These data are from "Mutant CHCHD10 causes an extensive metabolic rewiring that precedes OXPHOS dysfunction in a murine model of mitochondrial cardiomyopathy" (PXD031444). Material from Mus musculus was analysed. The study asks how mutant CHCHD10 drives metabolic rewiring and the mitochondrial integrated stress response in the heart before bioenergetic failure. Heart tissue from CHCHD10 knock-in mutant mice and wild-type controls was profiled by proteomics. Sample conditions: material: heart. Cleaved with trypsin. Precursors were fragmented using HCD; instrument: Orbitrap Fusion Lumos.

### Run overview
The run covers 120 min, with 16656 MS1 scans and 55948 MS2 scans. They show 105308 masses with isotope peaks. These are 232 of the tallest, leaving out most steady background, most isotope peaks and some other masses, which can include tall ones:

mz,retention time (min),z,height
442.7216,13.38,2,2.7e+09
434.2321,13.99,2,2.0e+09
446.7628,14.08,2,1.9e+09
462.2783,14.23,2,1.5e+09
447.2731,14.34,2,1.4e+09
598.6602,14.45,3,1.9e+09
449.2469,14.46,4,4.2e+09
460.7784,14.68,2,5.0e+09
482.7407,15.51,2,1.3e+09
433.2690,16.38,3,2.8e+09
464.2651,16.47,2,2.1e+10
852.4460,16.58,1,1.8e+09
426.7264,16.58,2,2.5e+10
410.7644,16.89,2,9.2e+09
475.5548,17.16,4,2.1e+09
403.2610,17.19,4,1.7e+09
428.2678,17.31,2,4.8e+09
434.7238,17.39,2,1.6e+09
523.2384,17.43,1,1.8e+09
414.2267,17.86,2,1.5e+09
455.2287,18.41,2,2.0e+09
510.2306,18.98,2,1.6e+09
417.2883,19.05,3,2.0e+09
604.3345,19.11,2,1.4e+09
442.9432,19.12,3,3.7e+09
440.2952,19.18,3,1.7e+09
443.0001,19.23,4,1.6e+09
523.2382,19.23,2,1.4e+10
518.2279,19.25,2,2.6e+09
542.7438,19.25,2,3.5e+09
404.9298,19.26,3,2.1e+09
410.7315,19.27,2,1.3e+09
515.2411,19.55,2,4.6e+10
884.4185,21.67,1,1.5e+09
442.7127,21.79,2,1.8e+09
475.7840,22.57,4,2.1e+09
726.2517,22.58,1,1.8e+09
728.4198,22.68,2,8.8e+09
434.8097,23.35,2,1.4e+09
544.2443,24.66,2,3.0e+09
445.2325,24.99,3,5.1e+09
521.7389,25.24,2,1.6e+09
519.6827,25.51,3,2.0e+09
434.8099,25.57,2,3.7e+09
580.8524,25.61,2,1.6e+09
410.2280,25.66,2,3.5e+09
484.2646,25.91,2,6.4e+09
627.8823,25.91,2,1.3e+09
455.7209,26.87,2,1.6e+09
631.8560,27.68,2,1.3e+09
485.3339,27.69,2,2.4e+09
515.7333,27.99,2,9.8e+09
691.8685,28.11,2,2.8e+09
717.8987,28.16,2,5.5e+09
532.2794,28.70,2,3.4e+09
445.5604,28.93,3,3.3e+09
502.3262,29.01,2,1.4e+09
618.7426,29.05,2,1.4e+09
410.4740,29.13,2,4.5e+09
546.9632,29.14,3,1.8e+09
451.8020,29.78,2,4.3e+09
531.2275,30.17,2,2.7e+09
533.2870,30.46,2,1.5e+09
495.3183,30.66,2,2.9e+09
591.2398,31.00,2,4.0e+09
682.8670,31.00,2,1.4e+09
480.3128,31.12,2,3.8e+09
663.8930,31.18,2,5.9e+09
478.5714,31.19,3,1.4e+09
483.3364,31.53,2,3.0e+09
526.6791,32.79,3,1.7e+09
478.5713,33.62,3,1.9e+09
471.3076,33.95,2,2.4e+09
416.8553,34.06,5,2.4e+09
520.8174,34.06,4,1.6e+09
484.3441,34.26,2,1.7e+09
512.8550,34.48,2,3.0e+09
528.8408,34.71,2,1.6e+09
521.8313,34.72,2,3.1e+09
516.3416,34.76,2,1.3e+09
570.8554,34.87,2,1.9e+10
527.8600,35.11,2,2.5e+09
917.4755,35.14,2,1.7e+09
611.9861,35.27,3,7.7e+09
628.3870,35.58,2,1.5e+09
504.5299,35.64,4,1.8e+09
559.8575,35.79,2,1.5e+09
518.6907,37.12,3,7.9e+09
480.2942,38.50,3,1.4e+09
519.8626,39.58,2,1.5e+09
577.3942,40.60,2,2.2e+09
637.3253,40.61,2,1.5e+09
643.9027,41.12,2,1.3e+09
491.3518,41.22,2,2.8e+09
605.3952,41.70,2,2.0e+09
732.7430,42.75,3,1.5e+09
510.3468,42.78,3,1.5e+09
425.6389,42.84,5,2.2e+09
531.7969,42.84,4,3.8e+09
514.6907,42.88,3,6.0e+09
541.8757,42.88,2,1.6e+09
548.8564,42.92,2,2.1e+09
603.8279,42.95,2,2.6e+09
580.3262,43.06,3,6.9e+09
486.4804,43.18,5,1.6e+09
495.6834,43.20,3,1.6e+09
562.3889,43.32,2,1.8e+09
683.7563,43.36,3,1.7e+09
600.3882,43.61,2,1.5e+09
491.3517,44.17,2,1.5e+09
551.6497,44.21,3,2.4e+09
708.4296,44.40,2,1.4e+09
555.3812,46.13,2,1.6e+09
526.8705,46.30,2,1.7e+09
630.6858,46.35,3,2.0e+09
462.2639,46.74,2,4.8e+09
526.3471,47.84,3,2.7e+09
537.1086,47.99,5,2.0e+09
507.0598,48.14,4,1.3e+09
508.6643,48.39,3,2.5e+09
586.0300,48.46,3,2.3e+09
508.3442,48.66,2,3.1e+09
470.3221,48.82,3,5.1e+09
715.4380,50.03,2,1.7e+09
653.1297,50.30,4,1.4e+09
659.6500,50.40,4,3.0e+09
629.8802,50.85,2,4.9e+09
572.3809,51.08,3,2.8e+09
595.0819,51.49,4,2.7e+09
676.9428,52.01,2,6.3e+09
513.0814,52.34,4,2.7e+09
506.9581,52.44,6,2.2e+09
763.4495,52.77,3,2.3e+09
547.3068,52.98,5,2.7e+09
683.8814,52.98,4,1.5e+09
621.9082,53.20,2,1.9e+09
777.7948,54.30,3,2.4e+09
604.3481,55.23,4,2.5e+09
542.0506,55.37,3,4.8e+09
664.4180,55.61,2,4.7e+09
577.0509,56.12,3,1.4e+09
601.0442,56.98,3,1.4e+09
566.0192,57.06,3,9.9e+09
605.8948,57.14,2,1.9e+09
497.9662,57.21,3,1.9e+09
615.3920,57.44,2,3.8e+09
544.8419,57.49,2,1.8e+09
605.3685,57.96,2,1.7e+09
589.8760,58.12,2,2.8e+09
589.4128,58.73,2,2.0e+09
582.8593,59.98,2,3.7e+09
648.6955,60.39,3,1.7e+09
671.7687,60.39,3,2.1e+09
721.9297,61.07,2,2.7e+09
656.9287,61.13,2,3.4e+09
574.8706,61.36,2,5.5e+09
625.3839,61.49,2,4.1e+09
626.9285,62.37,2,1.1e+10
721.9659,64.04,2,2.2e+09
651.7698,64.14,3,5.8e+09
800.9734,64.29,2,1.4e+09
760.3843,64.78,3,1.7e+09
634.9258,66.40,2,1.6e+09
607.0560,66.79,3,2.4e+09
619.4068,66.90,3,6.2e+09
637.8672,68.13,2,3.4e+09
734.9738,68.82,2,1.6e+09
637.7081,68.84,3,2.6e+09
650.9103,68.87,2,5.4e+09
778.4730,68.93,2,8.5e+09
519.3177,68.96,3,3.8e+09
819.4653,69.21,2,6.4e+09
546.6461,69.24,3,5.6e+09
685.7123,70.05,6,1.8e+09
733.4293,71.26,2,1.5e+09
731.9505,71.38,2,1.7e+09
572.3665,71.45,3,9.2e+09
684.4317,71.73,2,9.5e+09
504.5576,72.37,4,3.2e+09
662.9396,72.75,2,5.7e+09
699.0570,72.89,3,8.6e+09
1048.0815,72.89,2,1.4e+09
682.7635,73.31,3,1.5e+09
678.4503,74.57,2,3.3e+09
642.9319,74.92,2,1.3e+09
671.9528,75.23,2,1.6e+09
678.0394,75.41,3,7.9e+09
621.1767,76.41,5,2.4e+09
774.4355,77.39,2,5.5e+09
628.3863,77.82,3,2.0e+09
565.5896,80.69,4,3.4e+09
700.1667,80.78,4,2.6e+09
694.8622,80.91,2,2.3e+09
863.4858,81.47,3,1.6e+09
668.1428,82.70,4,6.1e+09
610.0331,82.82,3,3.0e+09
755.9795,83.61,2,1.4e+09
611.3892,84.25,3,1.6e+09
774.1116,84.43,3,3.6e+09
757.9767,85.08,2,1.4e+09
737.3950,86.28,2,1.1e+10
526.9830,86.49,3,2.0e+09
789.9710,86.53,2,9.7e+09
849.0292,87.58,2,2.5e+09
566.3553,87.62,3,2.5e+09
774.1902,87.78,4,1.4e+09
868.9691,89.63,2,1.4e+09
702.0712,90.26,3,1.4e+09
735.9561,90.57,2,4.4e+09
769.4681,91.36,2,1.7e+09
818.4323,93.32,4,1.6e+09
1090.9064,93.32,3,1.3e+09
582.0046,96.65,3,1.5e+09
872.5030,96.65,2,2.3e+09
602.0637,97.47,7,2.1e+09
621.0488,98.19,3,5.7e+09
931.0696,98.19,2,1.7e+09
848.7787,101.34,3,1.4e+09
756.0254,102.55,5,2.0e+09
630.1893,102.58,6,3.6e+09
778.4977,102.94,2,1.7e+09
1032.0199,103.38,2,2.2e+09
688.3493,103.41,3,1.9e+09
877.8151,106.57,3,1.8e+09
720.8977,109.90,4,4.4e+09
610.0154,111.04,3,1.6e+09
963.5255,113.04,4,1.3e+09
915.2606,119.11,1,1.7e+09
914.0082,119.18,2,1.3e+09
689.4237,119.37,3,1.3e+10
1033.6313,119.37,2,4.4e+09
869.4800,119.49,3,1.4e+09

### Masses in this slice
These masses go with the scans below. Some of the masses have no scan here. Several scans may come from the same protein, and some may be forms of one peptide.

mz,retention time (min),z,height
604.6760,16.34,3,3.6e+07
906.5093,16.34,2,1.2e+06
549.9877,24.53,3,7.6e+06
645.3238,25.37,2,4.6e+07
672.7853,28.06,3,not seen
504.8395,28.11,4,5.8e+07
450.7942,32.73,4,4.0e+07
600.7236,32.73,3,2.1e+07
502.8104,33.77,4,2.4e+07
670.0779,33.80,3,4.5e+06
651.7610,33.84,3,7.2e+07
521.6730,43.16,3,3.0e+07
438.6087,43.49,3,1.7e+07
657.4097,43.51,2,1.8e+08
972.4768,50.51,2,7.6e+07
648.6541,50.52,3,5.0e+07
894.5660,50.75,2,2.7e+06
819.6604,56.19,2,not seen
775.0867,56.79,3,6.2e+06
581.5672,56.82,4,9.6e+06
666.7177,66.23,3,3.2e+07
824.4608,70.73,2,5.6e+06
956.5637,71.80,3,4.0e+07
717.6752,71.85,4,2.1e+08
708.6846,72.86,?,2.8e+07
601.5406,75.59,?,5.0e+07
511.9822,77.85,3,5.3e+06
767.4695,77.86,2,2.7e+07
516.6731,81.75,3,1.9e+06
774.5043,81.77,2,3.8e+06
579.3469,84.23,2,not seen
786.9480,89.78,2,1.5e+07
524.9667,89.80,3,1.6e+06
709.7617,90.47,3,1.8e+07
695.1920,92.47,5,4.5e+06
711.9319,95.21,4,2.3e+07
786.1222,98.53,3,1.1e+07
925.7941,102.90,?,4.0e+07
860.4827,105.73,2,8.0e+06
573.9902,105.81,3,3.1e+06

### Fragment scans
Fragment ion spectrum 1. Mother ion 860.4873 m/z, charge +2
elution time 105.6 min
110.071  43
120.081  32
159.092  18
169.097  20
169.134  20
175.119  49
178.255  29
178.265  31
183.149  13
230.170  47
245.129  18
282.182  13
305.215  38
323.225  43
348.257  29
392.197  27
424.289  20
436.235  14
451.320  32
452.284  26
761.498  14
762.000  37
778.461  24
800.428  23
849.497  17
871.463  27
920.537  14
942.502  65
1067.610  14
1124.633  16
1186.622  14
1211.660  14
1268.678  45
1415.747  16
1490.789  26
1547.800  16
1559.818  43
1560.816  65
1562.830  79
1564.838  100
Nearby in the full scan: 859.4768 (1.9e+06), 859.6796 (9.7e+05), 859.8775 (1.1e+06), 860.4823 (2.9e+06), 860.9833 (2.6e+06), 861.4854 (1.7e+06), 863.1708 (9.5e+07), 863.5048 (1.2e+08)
Identified fragments: 175.119 (y1), 778.461 (y6), 849.497 (y7), 920.537 (y8), 1067.610 (y9), 1124.633 (y10), 1211.660 (y11), 1268.678 (y12), 452.284 (b1), 800.428 (b5), 871.463 (b6), 942.502 (b7), 1186.622 (b9), 424.289 (a1), 392.197 (int. PFF), 120.081 (imm. F), 305.215 (cleaved tag)
Shortlist: {"[+304.2071]-FGSGFAAPFFIVR": "very likely"}
From: Cytochrome c oxidase subunit 7C, mitochondrial (Cox7c, P17665)

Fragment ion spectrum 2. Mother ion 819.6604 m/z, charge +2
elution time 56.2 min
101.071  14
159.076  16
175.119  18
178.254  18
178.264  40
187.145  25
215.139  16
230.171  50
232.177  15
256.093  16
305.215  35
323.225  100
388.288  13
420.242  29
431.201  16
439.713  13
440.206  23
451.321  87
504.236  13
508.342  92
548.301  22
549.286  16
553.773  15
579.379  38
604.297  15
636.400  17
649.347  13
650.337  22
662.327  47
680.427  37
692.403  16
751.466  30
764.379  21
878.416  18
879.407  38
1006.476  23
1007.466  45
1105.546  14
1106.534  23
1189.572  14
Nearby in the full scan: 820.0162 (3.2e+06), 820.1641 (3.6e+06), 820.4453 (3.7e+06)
Identified fragments: nothing assigned
Shortlist: no confident match

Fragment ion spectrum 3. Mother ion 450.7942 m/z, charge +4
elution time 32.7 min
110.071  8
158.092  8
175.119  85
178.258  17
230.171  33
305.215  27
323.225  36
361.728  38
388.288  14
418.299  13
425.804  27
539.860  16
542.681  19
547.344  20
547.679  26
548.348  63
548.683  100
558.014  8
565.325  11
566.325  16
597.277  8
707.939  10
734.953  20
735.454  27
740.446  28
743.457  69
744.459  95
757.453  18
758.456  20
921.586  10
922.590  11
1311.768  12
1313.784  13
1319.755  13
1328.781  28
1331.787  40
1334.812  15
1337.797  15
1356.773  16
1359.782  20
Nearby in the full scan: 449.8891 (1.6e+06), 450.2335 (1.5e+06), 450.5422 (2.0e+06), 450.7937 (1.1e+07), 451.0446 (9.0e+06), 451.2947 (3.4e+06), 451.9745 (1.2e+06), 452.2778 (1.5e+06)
Identified fragments: 175.119 (y1), 361.728 (y3^2+), 418.299 (b1), 425.804 (b2^2+), 539.860 (b4^2+), 542.681 (b6^3+), 158.092 (y1-NH3), 305.215 (cleaved tag)
Shortlist: {"[+304.2071]-LK[+304.2071]LDK[+304.2071]DR": "near certain"}
From: Large ribosomal subunit protein uL24 (Rpl26, P61255)

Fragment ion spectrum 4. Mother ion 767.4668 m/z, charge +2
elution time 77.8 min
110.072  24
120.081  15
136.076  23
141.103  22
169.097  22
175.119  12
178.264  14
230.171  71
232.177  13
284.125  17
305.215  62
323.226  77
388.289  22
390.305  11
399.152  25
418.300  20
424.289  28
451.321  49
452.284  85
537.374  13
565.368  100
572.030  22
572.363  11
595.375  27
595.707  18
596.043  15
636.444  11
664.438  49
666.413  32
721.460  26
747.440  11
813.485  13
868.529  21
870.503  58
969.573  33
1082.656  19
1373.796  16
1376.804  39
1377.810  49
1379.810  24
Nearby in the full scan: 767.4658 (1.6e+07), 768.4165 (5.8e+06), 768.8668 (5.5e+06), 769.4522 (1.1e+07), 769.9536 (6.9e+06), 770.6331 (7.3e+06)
Identified fragments: 451.321 (y1), 666.413 (y3), 813.485 (y4), 870.503 (y5), 1082.656 (y7), 452.284 (b1), 565.368 (b2), 664.438 (b3), 721.460 (b4), 868.529 (b5), 969.573 (b6), 424.289 (a1), 537.374 (a2), 636.444 (a3), 120.081 (imm. F), 305.215 (cleaved tag)
Shortlist: {"[+304.2071]-FLVGFTNK[+304.2071]": "near certain"}
From: Translocon-associated protein subunit alpha (Ssr1, Q9CY50)

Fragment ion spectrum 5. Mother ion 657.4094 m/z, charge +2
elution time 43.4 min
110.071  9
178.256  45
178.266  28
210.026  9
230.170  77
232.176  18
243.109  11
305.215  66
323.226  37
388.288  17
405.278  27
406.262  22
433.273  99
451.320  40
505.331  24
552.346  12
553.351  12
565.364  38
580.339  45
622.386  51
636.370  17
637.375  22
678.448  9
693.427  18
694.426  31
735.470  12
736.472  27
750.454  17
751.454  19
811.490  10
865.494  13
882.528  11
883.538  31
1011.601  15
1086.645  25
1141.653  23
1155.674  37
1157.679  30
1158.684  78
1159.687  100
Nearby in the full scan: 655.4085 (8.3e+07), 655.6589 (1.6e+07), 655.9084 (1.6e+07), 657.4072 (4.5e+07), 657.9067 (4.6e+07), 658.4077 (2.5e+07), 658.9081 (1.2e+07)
Identified fragments: 451.320 (y1), 565.364 (y3), 678.448 (y4), 406.262 (b1), 505.331 (b2), 636.370 (b3), 305.215 (cleaved tag)
Shortlist: {"[+304.2071]-TVMIGGK[+304.2071]": "very likely"}
From: Glycogen phosphorylase, brain form (Pygb, Q8CI94)

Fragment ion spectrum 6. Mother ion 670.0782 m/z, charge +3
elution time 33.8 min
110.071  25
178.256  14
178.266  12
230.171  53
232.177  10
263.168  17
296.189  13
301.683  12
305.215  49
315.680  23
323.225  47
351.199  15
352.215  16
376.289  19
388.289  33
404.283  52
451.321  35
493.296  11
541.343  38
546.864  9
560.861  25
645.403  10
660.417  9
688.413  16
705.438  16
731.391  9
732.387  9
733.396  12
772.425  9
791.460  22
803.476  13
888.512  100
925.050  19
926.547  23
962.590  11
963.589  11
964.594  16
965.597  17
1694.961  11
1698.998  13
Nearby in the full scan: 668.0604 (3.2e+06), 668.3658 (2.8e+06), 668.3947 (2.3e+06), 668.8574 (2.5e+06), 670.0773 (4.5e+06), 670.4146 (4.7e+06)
Identified fragments: 791.460 (y4), 888.512 (y5), 404.283 (b1), 541.343 (b2), 688.413 (b3), 560.861 (b4^2+), 376.289 (a1), 660.417 (a3), 110.071 (imm. H), 305.215 (cleaved tag)
Shortlist: {"[+304.2071]-VHFK[+304.2071]PPK[+304.2071]NE": "near certain"}
From: Protein MIX23 (Mix23, Q8R3Q6)

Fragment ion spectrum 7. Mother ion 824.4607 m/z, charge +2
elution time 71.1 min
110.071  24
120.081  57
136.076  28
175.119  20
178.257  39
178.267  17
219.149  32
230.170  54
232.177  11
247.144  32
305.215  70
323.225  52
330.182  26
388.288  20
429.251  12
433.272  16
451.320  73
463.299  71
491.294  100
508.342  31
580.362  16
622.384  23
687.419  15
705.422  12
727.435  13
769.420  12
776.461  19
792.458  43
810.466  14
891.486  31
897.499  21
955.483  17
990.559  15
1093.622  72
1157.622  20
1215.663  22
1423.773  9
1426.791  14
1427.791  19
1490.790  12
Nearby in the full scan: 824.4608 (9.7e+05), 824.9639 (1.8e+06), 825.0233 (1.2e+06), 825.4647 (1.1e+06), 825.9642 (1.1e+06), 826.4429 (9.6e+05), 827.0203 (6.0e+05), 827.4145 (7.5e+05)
Identified fragments: 451.320 (y1), 580.362 (y2), 727.435 (y3), 1157.622 (y7), 491.294 (b1), 687.419 (b3), 810.466 (y4-CH4SO), 897.499 (y5-CH4SO), 1093.622 (y7-CH4SO), 463.299 (a1), 792.458 (parent-CH4SO^2+), 120.081 (imm. F), 305.215 (cleaved tag)
Shortlist: {"[+304.2071]-WPVSM[+15.9949]FEK[+304.2071]": "near certain"}
From: Glycogen phosphorylase, brain form (Pygb, Q8CI94)

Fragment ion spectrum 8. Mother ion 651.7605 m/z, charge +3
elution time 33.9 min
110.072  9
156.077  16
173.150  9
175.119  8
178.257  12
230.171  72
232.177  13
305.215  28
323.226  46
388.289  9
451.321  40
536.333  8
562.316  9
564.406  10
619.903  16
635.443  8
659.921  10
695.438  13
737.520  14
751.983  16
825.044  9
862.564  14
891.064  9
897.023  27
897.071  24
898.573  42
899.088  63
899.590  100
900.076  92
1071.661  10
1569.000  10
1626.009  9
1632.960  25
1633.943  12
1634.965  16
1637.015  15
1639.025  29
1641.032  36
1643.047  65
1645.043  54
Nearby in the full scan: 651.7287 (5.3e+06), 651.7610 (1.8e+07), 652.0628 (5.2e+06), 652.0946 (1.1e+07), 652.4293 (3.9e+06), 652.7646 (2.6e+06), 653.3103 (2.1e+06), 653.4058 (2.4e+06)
Identified fragments: nothing assigned
Shortlist: no reliable match

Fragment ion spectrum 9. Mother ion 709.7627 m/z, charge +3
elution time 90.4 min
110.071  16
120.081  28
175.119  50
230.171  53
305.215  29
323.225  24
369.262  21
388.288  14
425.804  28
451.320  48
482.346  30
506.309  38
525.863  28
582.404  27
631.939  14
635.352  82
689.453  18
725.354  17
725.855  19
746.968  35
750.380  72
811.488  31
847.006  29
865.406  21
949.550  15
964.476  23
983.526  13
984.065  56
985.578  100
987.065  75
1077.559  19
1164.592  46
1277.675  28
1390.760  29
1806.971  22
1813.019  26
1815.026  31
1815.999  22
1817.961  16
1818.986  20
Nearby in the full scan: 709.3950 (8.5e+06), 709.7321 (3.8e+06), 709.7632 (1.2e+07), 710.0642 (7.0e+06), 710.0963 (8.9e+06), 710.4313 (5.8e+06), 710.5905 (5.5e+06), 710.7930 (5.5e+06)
Identified fragments: 175.119 (y1), 506.309 (y4), 635.352 (y5), 750.380 (y6), 865.406 (y7), 964.476 (y8), 1077.559 (y9), 1164.592 (y10), 1277.675 (y11), 1390.760 (y12), 369.262 (b1^2+), 425.804 (b2^2+), 482.346 (b3^2+), 525.863 (b4^2+), 582.404 (b5^2+), 631.939 (b6^2+), 689.453 (b7^2+), 746.968 (b8^2+), 811.488 (b9^2+), 847.006 (b10^2+), 120.081 (imm. F), 305.215 (cleaved tag)
Shortlist: {"[+304.2071]-K[+304.2071]LLSLVDDEAFIR": "near certain"}
From: Glycogen phosphorylase, brain form (Pygb, Q8CI94)

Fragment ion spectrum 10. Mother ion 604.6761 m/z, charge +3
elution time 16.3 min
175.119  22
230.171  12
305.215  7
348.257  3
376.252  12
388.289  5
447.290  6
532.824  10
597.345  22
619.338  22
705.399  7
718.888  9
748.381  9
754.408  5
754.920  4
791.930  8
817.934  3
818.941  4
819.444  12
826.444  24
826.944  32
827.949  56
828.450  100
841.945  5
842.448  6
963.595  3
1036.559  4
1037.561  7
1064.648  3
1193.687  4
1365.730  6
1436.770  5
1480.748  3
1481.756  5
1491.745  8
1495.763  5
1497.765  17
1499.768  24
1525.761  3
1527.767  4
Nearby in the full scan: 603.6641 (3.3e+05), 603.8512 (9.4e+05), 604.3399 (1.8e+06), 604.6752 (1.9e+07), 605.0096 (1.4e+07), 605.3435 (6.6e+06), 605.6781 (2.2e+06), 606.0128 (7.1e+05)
Identified fragments: 175.119 (y1), 963.595 (y6), 1064.648 (y7), 532.824 (y7^2+), 1193.687 (y8), 597.345 (y8^2+), 1365.730 (y10), 1436.770 (y11), 718.888 (y11^2+), 376.252 (b1), 447.290 (b2), 619.338 (b4), 748.381 (b5), 705.399 (b9^2+), 348.257 (a1), 305.215 (cleaved tag)
Shortlist: {"[+304.2071]-AAGDETGAK[+304.2071]VER": "near certain"}
From: Small ribosomal subunit protein eS1 (Rps3a, P97351)

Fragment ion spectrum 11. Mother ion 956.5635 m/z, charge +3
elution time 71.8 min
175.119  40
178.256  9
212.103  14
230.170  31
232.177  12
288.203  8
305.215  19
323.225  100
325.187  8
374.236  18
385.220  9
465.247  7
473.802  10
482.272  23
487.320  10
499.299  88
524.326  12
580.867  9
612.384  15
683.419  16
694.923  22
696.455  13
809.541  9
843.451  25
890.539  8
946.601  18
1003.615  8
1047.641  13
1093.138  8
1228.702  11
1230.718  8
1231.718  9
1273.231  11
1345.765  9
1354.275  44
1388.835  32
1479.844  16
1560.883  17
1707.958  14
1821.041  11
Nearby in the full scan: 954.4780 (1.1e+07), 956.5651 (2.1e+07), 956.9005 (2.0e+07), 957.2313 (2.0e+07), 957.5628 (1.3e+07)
Identified fragments: nothing assigned
Shortlist: unknown

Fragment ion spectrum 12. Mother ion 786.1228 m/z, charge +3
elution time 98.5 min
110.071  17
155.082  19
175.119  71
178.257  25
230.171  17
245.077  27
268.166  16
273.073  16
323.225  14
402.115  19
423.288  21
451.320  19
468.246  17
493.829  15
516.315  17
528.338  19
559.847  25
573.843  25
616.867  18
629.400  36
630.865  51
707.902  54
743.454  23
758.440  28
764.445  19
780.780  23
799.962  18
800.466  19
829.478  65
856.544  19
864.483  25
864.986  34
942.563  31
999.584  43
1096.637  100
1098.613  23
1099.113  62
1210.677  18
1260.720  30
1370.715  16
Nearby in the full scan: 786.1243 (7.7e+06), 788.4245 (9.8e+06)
Identified fragments: 175.119 (y1), 516.315 (y4), 629.400 (y5), 758.440 (y6), 829.478 (y7), 942.563 (y8), 999.584 (y9), 1096.637 (y10), 1210.677 (y11), 1370.715 (y12), 493.829 (b5^2+), 573.843 (b6^2+), 1260.720 (b7), 630.865 (b7^2+), 707.902 (b9^2+), 764.445 (b10^2+), 799.962 (b11^2+), 864.483 (b12^2+), 743.454 (b3-NH3), 856.544 (b4-NH3), 155.082 (int. PG), 268.166 (int. PGL), 468.246 (int. PGLAE), 800.466 (b11^2+ isotope), 864.986 (b12^2+ isotope)
Shortlist: {"[+304.2071]-RWLLLC[+57.0215]NPGLAEIIVER": "near certain"}
From: Glycogen phosphorylase, brain form (Pygb, Q8CI94)

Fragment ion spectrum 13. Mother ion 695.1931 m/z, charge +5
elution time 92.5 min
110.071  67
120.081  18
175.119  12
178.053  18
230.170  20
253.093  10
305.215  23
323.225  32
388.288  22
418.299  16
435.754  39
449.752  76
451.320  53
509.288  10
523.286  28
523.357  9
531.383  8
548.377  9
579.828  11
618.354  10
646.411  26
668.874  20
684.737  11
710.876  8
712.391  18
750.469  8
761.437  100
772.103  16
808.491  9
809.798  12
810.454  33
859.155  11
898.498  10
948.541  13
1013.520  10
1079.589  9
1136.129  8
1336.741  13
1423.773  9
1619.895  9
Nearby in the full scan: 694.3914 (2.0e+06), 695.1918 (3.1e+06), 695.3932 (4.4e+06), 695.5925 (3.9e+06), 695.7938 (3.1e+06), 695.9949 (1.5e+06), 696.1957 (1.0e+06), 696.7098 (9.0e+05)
Identified fragments: 451.320 (y1), 418.299 (b1), 646.411 (b3), 761.437 (b4), 898.498 (b5), 449.752 (b5^2+), 1013.520 (b6), 253.093 (int. DH), 110.071 (imm. H), 305.215 (cleaved tag)
Shortlist: {"[+304.2071]-IDLDHDLIMGIYQGAADLK[+304.2071]SELK[+304.2071] isolated at M+1": "likely", "[+304.2071]-IDLDHDLIMGIYQ[+0.9840]GAADLK[+304.2071]SELK[+304.2071]": "long shot"}
From: E3 ubiquitin/ISG15 ligase TRIM25 (Trim25, Q61510)

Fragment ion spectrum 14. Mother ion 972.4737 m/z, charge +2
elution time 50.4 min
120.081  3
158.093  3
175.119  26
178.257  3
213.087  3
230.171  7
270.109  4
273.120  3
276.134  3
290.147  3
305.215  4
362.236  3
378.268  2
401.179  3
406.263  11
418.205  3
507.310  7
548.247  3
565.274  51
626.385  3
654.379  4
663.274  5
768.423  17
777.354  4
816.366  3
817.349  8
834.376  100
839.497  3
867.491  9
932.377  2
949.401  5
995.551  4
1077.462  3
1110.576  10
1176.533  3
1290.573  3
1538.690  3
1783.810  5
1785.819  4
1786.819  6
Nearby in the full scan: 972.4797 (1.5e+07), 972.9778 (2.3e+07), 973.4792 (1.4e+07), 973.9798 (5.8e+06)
Identified fragments: 175.119 (y1), 290.147 (y2), 418.205 (y3), 565.274 (y4), 777.354 (y6), 834.376 (y7), 949.401 (y8), 1077.462 (y9), 1176.533 (y10), 1290.573 (y11), 1538.690 (y13), 406.263 (b1), 507.310 (b2), 654.379 (b3), 768.423 (b4), 867.491 (b5), 995.551 (b6), 1110.576 (b7), 158.093 (y1-NH3), 273.120 (y2-NH3), 401.179 (y3-NH3), 548.247 (y4-NH3), 663.274 (y5-NH3), 816.366 (y7-H2O), 817.349 (y7-NH3), 932.377 (y8-NH3), 378.268 (a1), 626.385 (a3), 839.497 (a5), 213.087 (int. PD), 270.109 (int. DGP), 276.134 (int. FQ), 120.081 (imm. F), 305.215 (cleaved tag)
Shortlist: {"[+304.2071]-TTFNVQDGPDFQDR": "near certain"}
From: Thioredoxin, mitochondrial (Txn2, P97493)

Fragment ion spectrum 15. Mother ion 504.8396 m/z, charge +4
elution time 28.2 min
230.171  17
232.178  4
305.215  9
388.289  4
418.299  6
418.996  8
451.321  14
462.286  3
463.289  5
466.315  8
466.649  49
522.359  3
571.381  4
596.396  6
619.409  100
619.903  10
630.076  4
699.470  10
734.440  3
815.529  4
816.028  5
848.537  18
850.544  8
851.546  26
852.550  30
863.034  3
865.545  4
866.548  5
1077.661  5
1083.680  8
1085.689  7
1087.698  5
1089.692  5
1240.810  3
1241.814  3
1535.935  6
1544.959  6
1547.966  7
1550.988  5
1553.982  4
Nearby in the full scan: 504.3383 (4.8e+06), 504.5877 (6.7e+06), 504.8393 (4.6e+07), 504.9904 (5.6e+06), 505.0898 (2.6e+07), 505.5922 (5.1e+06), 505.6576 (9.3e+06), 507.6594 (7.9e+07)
Identified fragments: 451.321 (y1), 522.359 (y2), 619.409 (y3), 734.440 (y4), 418.299 (b1), 699.470 (b4^2+), 466.649 (b4^3+), 305.215 (cleaved tag)
Shortlist: {"[+304.2071]-IK[+304.2071]K[+304.2071]DPAK[+304.2071]": "very likely", "[+304.2071]-LK[+304.2071]K[+304.2071]DPAK[+304.2071]": "long shot"}
From: Glycogen phosphorylase, brain form (Pygb, Q8CI94) (or a close relative)

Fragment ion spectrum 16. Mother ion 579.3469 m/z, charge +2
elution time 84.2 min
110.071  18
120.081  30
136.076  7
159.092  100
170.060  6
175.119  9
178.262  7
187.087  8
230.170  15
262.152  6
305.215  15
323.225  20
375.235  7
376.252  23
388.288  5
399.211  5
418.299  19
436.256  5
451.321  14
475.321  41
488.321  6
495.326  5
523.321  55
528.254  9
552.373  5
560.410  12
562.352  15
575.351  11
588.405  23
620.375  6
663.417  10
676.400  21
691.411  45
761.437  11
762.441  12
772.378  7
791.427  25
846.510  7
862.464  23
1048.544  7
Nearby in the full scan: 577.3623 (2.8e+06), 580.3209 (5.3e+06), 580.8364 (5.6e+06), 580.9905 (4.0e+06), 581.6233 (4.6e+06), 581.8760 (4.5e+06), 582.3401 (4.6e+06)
Identified fragments: nothing assigned
Shortlist: no reliable match

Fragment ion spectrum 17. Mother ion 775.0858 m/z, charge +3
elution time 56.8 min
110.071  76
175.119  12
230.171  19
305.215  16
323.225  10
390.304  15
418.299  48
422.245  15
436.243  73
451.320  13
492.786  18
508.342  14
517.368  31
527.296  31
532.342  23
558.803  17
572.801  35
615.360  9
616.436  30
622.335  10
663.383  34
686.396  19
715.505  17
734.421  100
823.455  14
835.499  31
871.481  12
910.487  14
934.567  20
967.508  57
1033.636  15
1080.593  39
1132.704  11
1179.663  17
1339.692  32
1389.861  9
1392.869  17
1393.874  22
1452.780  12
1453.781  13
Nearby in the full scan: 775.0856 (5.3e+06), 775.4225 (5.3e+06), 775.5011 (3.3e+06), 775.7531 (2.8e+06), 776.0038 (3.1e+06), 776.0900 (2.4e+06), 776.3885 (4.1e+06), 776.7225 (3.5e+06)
Identified fragments: 175.119 (y1), 615.360 (y6), 686.396 (y7), 823.455 (y8), 910.487 (y9), 967.508 (y10), 1080.593 (y11), 1179.663 (y12), 1339.692 (y13), 1452.780 (y14), 418.299 (b1), 532.342 (b2), 663.383 (b3), 734.421 (b4), 871.481 (b5), 436.243 (b5^2+), 492.786 (b6^2+), 572.801 (b7^2+), 622.335 (b8^2+), 390.304 (a1), 110.071 (imm. H), 305.215 (cleaved tag), 1453.781 (y14 isotope)
Shortlist: {"[+304.2071]-INMAHLC[+57.0215]VIGSHAVNGVAR": "near certain"}
From: Glycogen phosphorylase, brain form (Pygb, Q8CI94)

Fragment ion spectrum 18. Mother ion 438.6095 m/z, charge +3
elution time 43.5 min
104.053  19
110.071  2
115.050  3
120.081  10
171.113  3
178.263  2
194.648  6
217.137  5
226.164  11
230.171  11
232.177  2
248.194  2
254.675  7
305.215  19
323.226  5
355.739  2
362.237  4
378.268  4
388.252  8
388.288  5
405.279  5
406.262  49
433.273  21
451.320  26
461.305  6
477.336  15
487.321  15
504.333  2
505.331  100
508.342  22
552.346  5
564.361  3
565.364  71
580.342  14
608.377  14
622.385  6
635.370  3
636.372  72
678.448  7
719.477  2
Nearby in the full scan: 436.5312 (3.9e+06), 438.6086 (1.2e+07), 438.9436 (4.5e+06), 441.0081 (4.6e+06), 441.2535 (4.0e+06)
Same neutral mass as scan 5, in a different charge state and at about the same time. The peaks in common include that scan's b1, b2, b3, y1, y3 and y4.
Identified fragments: 451.320 (y1), 226.164 (y1^2+), 508.342 (y2), 254.675 (y2^2+), 565.364 (y3), 678.448 (y4), 406.262 (b1), 505.331 (b2), 636.372 (b3), 487.321 (b2-H2O), 378.268 (a1), 477.336 (a2), 608.377 (a3), 115.050 (int. GG), 171.113 (int. IG), 104.053 (imm. M), 305.215 (cleaved tag)
Shortlist: {"[+304.2071]-TVMIGGK[+304.2071]": "near certain"}
From: Glycogen phosphorylase, brain form (Pygb, Q8CI94)

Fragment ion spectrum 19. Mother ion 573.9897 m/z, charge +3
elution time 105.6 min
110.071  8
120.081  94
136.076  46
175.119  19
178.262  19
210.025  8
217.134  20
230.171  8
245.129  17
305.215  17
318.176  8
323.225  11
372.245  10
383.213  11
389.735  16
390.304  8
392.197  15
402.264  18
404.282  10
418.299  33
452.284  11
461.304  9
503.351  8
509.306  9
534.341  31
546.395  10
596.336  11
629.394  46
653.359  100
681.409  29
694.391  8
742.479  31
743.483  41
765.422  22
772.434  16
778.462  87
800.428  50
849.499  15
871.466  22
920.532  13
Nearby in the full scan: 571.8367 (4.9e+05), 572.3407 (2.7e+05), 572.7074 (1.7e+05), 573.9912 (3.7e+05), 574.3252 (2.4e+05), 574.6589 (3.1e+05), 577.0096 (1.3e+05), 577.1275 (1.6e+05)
Same neutral mass as scan 1, in a different charge state and at about the same time. Shared peaks include scan 1's b1, b5, b6, y1, y6, y7 and y8.
Identified fragments: 175.119 (y1), 534.341 (y4), 681.409 (y5), 778.462 (y6), 389.735 (y6^2+), 849.499 (y7), 920.532 (y8), 452.284 (b1), 509.306 (b2), 596.336 (b3), 653.359 (b4), 800.428 (b5), 871.466 (b6), 772.434 (a5), 217.134 (int. PF-CO), 245.129 (int. PF), 392.197 (int. PFF), 120.081 (imm. F), 305.215 (cleaved tag)
Shortlist: {"[+304.2071]-FGSGFAAPFFIVR": "near certain"}
From: Cytochrome c oxidase subunit 7C, mitochondrial (Cox7c, P17665)

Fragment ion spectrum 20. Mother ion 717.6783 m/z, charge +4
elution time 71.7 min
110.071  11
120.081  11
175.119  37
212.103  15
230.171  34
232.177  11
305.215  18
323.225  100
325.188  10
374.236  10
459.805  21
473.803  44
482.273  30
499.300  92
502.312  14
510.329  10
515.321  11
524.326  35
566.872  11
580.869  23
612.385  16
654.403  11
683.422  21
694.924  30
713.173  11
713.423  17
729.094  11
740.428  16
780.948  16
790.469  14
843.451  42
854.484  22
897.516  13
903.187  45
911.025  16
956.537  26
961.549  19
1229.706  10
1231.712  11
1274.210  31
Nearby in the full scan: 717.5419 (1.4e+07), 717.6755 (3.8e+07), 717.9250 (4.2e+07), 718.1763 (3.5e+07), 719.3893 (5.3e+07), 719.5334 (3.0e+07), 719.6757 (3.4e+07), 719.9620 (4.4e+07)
Identified fragments: nothing assigned
Shortlist: unknown

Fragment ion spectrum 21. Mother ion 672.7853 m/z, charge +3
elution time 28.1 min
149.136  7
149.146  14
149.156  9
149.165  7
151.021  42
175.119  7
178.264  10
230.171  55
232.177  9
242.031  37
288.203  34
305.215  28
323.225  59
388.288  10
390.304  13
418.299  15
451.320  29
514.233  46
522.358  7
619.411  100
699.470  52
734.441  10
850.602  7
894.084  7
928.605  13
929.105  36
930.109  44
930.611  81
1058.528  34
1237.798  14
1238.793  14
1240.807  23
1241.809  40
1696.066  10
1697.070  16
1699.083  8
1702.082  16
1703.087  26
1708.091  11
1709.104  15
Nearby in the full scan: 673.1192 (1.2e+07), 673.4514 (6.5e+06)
Same neutral mass as scan 15, at another charge and at about the same time. The peaks in common include scan 15's b1, b4^2+, y1, y2, y3 and y4.
Identified fragments: 451.320 (y1), 522.358 (y2), 619.411 (y3), 734.441 (y4), 418.299 (b1), 850.602 (b2), 699.470 (b4^2+), 390.304 (a1), 305.215 (cleaved tag)
Shortlist: {"[+304.2071]-IK[+304.2071]K[+304.2071]DPAK[+304.2071]": "very likely", "[+304.2071]-LK[+304.2071]K[+304.2071]DPAK[+304.2071]": "long shot"}
From: Glycogen phosphorylase, brain form (Pygb, Q8CI94) (or a close relative)

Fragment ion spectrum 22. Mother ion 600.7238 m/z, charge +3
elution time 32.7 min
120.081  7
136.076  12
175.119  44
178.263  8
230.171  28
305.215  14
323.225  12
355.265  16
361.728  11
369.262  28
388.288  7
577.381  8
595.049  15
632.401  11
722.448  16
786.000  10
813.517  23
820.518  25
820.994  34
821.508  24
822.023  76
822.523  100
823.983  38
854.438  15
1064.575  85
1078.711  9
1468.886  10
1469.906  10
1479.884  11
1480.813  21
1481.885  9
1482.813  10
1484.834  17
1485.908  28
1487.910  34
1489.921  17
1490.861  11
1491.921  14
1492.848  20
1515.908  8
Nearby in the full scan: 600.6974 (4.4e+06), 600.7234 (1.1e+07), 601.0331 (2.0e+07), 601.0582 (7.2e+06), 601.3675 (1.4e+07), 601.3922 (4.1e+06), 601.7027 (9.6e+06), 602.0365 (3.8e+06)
Identified fragments: 175.119 (y1), 722.448 (y3), 361.728 (y3^2+), 1078.711 (b4), 813.517 (b6^2+), 595.049 (parent-NH3^3+), 305.215 (cleaved tag)
Shortlist: {"[+304.2071]-LK[+304.2071]LDK[+304.2071]DR": "toss-up"}
From: Large ribosomal subunit protein uL24 (Rpl26, P61255), if the peptide is right

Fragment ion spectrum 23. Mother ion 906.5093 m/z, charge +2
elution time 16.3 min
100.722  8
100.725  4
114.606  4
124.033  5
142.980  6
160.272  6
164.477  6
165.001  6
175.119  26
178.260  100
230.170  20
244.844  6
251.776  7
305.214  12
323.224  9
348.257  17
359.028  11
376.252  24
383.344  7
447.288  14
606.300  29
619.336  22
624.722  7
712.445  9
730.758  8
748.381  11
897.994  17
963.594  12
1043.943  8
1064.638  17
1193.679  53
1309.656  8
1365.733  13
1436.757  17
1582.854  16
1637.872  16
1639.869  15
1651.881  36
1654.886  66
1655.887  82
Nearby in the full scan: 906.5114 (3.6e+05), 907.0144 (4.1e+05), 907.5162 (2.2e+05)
The same neutral mass as scan 10, at another charge and at about the same time. The peaks in common include that scan's b4, b5, y1, y6, y7, y8, y10 and y11.
Identified fragments: 175.119 (y1), 963.594 (y6), 1064.638 (y7), 1193.679 (y8), 1365.733 (y10), 1436.757 (y11), 376.252 (b1), 447.288 (b2), 619.336 (b4), 748.381 (b5), 1637.872 (b11), 348.257 (a1), 897.994 (parent-NH3^2+), 305.214 (cleaved tag)
Shortlist: {"[+304.2071]-AAGDETGAK[+304.2071]VER": "near certain"}
From: Small ribosomal subunit protein eS1 (Rps3a, P97351)

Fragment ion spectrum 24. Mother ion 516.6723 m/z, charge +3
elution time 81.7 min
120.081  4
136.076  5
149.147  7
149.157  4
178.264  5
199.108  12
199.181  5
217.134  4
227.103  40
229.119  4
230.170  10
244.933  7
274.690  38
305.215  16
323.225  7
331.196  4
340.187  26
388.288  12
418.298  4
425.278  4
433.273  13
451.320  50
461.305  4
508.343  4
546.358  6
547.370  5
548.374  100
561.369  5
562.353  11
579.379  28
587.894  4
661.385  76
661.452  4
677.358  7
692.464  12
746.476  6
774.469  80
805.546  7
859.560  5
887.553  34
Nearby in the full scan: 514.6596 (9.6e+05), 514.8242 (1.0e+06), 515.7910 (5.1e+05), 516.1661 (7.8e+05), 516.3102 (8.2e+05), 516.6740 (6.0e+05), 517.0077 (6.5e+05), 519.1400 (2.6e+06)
Identified fragments: 451.320 (y1), 548.374 (y2), 274.690 (y2^2+), 661.452 (y3), 433.273 (b1), 546.358 (b2), 661.385 (b3), 774.469 (b4), 887.553 (b5), 746.476 (a4), 859.560 (a5), 229.119 (int. LD), 305.215 (cleaved tag)
Shortlist: {"[+304.2071]-QLDLLLPK[+304.2071]": "near certain"}
From: Prostacyclin synthase (Ptgis, O35074)

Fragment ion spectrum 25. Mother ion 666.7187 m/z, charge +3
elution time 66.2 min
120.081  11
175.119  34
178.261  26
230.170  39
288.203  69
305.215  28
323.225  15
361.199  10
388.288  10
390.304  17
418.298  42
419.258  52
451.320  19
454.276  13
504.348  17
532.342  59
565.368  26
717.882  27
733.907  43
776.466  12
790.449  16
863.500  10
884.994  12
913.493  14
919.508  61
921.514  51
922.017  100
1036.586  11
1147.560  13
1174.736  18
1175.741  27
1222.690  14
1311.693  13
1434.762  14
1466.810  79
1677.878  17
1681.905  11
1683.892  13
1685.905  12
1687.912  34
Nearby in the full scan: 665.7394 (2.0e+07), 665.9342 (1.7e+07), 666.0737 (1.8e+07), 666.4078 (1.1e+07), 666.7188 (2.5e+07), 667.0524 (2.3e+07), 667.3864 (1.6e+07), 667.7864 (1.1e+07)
Identified fragments: 175.119 (y1), 361.199 (y2), 454.276 (y4^2+), 1036.586 (y5), 1222.690 (y7), 1466.810 (y9), 733.907 (y9^2+), 790.449 (y10^2+), 419.258 (b1), 532.342 (b2), 776.466 (b4), 863.500 (b5), 504.348 (a2), 120.081 (imm. F), 305.215 (cleaved tag)
Shortlist: {"[+304.2071]-NLPFSVENK[+304.2071]WR": "near certain"}
From: Cytochrome c oxidase subunit 7C, mitochondrial (Cox7c, P17665)

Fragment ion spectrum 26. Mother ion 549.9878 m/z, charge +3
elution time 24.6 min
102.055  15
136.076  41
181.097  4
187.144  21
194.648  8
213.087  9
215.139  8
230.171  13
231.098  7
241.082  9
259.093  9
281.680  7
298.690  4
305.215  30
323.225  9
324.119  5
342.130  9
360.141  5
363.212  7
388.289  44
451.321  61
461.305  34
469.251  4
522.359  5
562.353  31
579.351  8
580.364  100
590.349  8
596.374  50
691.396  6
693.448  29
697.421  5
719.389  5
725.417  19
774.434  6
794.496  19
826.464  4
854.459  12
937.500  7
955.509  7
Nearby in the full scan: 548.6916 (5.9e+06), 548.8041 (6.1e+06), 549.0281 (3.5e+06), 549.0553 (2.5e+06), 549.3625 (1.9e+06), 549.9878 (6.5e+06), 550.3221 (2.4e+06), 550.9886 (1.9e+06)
Identified fragments: 451.321 (y1), 580.364 (y2), 693.448 (y3), 794.496 (y4), 596.374 (b2), 298.690 (b2^2+), 725.417 (b3), 363.212 (b3^2+), 854.459 (b4), 955.509 (b5), 562.353 (y2-H2O), 281.680 (y2-H2O^2+), 579.351 (b2-NH3), 937.500 (b5-H2O), 469.251 (b5-H2O^2+), 697.421 (a3), 826.464 (a4), 187.144 (int. TI-CO), 213.087 (int. ET-H2O), 215.139 (int. TI), 231.098 (int. ET), 241.082 (int. EE-H2O), 259.093 (int. EE), 342.130 (int. EET-H2O), 360.141 (int. EET), 691.396 (int. K[+304.2071]EE), 102.055 (imm. E), 136.076 (imm. Y), 305.215 (cleaved tag)
Shortlist: {"YK[+304.2071]EETIEK[+304.2071]": "near certain"}
From: Large ribosomal subunit protein uL24 (Rpl26, P61255)

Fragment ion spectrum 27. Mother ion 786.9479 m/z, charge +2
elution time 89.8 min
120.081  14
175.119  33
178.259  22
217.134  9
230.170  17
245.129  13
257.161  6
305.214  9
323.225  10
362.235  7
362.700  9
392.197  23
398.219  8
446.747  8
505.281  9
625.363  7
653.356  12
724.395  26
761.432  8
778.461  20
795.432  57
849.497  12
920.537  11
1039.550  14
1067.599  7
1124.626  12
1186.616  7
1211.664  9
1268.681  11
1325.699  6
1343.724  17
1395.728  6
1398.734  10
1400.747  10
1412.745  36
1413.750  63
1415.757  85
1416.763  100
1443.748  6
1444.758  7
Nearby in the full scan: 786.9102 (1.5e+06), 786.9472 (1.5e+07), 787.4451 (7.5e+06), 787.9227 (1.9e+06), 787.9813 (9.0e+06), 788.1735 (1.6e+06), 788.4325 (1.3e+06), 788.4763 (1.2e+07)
Compared with scan 19, the neutral mass is about 147.07 Da lighter. The peaks in common include scan 19's y1, y6, y7 and y8. Moved by the same mass: scan 19's b2 to 362.235 (b1 here), b5 to 653.356 (b4 here), b6 to 724.395 (b5 here).
Identified fragments: 175.119 (y1), 778.461 (y6), 849.497 (y7), 920.537 (y8), 1067.599 (y9), 1124.626 (y10), 1211.664 (y11), 362.235 (b1), 653.356 (b4), 724.395 (b5), 795.432 (b6), 1039.550 (b8), 1186.616 (b9), 257.161 (y2-NH3), 761.432 (y6-NH3), 625.363 (a4), 392.197 (int. PFF), 505.281 (int. PFFI), 120.081 (imm. F), 305.214 (cleaved tag)
Shortlist: {"[+304.2071]-GSGFAAPFFIVR": "near certain"}
From: Cytochrome c oxidase subunit 7C, mitochondrial (Cox7c, P17665)

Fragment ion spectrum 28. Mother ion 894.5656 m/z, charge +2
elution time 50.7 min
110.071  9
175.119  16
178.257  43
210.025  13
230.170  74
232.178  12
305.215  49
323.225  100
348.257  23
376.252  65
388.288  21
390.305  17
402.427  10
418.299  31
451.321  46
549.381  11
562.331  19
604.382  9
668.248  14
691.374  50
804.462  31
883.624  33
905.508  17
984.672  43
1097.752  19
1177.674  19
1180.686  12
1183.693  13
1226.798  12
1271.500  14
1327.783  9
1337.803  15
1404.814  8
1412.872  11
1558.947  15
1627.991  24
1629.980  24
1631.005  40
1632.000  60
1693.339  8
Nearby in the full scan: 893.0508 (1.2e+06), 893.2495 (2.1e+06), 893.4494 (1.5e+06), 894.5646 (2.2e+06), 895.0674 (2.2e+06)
Identified fragments: 451.321 (y1), 883.624 (y2), 984.672 (y3), 1097.752 (y4), 549.381 (y4^2+), 1226.798 (y5), 1412.872 (y6), 376.252 (b1), 562.331 (b2), 691.374 (b3), 804.462 (b4), 905.508 (b5), 1337.803 (b6), 348.257 (a1), 305.215 (cleaved tag)
Shortlist: {"[+304.2071]-AWEITK[+304.2071]K[+304.2071]": "near certain"}
From: Glycogen phosphorylase, brain form (Pygb, Q8CI94) (or a close relative)

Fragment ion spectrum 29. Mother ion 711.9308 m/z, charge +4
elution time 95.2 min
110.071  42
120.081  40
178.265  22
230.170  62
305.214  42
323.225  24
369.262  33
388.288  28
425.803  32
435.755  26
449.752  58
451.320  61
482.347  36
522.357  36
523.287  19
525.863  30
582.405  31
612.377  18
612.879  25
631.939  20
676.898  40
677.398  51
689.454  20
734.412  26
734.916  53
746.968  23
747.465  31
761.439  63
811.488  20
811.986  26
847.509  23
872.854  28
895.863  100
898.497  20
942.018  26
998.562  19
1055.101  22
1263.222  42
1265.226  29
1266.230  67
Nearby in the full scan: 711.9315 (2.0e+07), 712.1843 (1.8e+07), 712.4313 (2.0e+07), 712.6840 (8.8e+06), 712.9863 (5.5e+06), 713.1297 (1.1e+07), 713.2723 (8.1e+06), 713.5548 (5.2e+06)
Relative to scan 9, this peptide measures about 717.43 Da heavier. The peaks in common include scan 9's b2^2+, b3^2+, b4^2+, b5^2+, b6^2+, b7^2+, b8^2+ and b9^2+.
Identified fragments: 451.320 (y1), 522.357 (y2), 612.377 (y8^2+), 676.898 (y9^2+), 734.412 (y10^2+), 369.262 (b1^2+), 425.803 (b2^2+), 482.347 (b3^2+), 525.863 (b4^2+), 582.405 (b5^2+), 631.939 (b6^2+), 689.454 (b7^2+), 746.968 (b8^2+), 811.488 (b9^2+), 120.081 (imm. F), 305.214 (cleaved tag), 612.879 (y8^2+ isotope), 677.398 (y9^2+ isotope), 747.465 (b8^2+ isotope), 811.986 (b9^2+ isotope)
Shortlist: {"[+304.2071]-K[+304.2071]LLSLVDDEAFIRDVAK[+304.2071]": "near certain"}
From: Glycogen phosphorylase, brain form (Pygb, Q8CI94)

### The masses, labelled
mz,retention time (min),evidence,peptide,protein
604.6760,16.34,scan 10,[+304.2071]-AAGDETGAK[+304.2071]VER,Rps3a
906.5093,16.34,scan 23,[+304.2071]-AAGDETGAK[+304.2071]VER,Rps3a
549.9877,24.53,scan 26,YK[+304.2071]EETIEK[+304.2071],Rpl26
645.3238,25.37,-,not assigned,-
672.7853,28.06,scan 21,[+304.2071]-IK[+304.2071]K[+304.2071]DPAK[+304.2071],Pygb (or a close relative)
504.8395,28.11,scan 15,[+304.2071]-IK[+304.2071]K[+304.2071]DPAK[+304.2071],Pygb (or a close relative)
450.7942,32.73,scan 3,[+304.2071]-LK[+304.2071]LDK[+304.2071]DR,Rpl26
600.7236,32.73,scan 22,[+304.2071]-LK[+304.2071]LDK[+304.2071]DR (uncertain),"Rpl26, if the peptide is right"
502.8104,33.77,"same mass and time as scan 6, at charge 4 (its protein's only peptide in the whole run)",[+304.2071]-VHFK[+304.2071]PPK[+304.2071]NE,Mix23 (rests on one peptide)
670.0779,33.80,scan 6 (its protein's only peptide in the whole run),[+304.2071]-VHFK[+304.2071]PPK[+304.2071]NE,Mix23 (rests on one peptide)
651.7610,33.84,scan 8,not assigned,-
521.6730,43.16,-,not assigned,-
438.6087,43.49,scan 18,[+304.2071]-TVMIGGK[+304.2071],Pygb
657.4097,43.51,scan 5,[+304.2071]-TVMIGGK[+304.2071],Pygb
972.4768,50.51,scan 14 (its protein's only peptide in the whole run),[+304.2071]-TTFNVQDGPDFQDR,Txn2 (rests on one peptide)
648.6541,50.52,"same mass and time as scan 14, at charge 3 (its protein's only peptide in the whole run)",[+304.2071]-TTFNVQDGPDFQDR,Txn2 (rests on one peptide)
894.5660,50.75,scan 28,[+304.2071]-AWEITK[+304.2071]K[+304.2071],Pygb (or a close relative)
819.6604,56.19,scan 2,not assigned,-
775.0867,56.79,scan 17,[+304.2071]-INMAHLC[+57.0215]VIGSHAVNGVAR,Pygb
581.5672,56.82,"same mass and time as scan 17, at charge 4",[+304.2071]-INMAHLC[+57.0215]VIGSHAVNGVAR,Pygb
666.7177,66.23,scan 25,[+304.2071]-NLPFSVENK[+304.2071]WR,Cox7c
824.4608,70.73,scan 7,[+304.2071]-WPVSM[+15.9949]FEK[+304.2071],Pygb
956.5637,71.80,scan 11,not assigned,-
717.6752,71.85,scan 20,not assigned,-
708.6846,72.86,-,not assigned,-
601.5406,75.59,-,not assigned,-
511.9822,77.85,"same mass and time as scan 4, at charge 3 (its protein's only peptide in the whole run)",[+304.2071]-FLVGFTNK[+304.2071],Ssr1 (rests on one peptide)
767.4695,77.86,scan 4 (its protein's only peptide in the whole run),[+304.2071]-FLVGFTNK[+304.2071],Ssr1 (rests on one peptide)
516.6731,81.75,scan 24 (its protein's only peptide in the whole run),[+304.2071]-QLDLLLPK[+304.2071],Ptgis (rests on one peptide)
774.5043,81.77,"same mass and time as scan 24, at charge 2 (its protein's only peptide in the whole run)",[+304.2071]-QLDLLLPK[+304.2071],Ptgis (rests on one peptide)
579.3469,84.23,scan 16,not assigned,-
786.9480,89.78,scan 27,[+304.2071]-GSGFAAPFFIVR,Cox7c
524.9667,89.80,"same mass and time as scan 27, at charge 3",[+304.2071]-GSGFAAPFFIVR,Cox7c
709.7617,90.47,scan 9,[+304.2071]-K[+304.2071]LLSLVDDEAFIR,Pygb
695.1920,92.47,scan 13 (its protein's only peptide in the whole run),[+304.2071]-IDLDHDLIMGIYQGAADLK[+304.2071]SELK[+304.2071] isolated at M+1 (uncertain),Trim25 (rests on one peptide)
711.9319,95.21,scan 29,[+304.2071]-K[+304.2071]LLSLVDDEAFIRDVAK[+304.2071],Pygb
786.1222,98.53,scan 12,[+304.2071]-RWLLLC[+57.0215]NPGLAEIIVER,Pygb
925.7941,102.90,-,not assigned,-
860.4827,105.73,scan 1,[+304.2071]-FGSGFAAPFFIVR,Cox7c
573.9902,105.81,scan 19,[+304.2071]-FGSGFAAPFFIVR,Cox7c

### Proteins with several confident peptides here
- Scans 1, 19, 25 and 27: 3 peptides of Cytochrome c oxidase subunit 7C, mitochondrial (Cox7c, P17665). These scans cover residues 26-36 and 45-57 of its 63 residues.
- Scans 3 and 26: 2 peptides of Large ribosomal subunit protein uL24 (Rpl26, P61255). These scans cover residues 109-115 and 135-142 of its 145 residues. Scan 22 may belong here too.
- Scans 5, 7, 9, 12, 15, 17, 18, 21, 28 and 29: 8 peptides of Glycogen phosphorylase, brain form (Pygb, Q8CI94). These scans cover residues 365-371, 388-395, 440-458, 491-507, 521-537, 591-597 and 603-609 of its 843 residues. 2 of the peptides could also come from a close relative.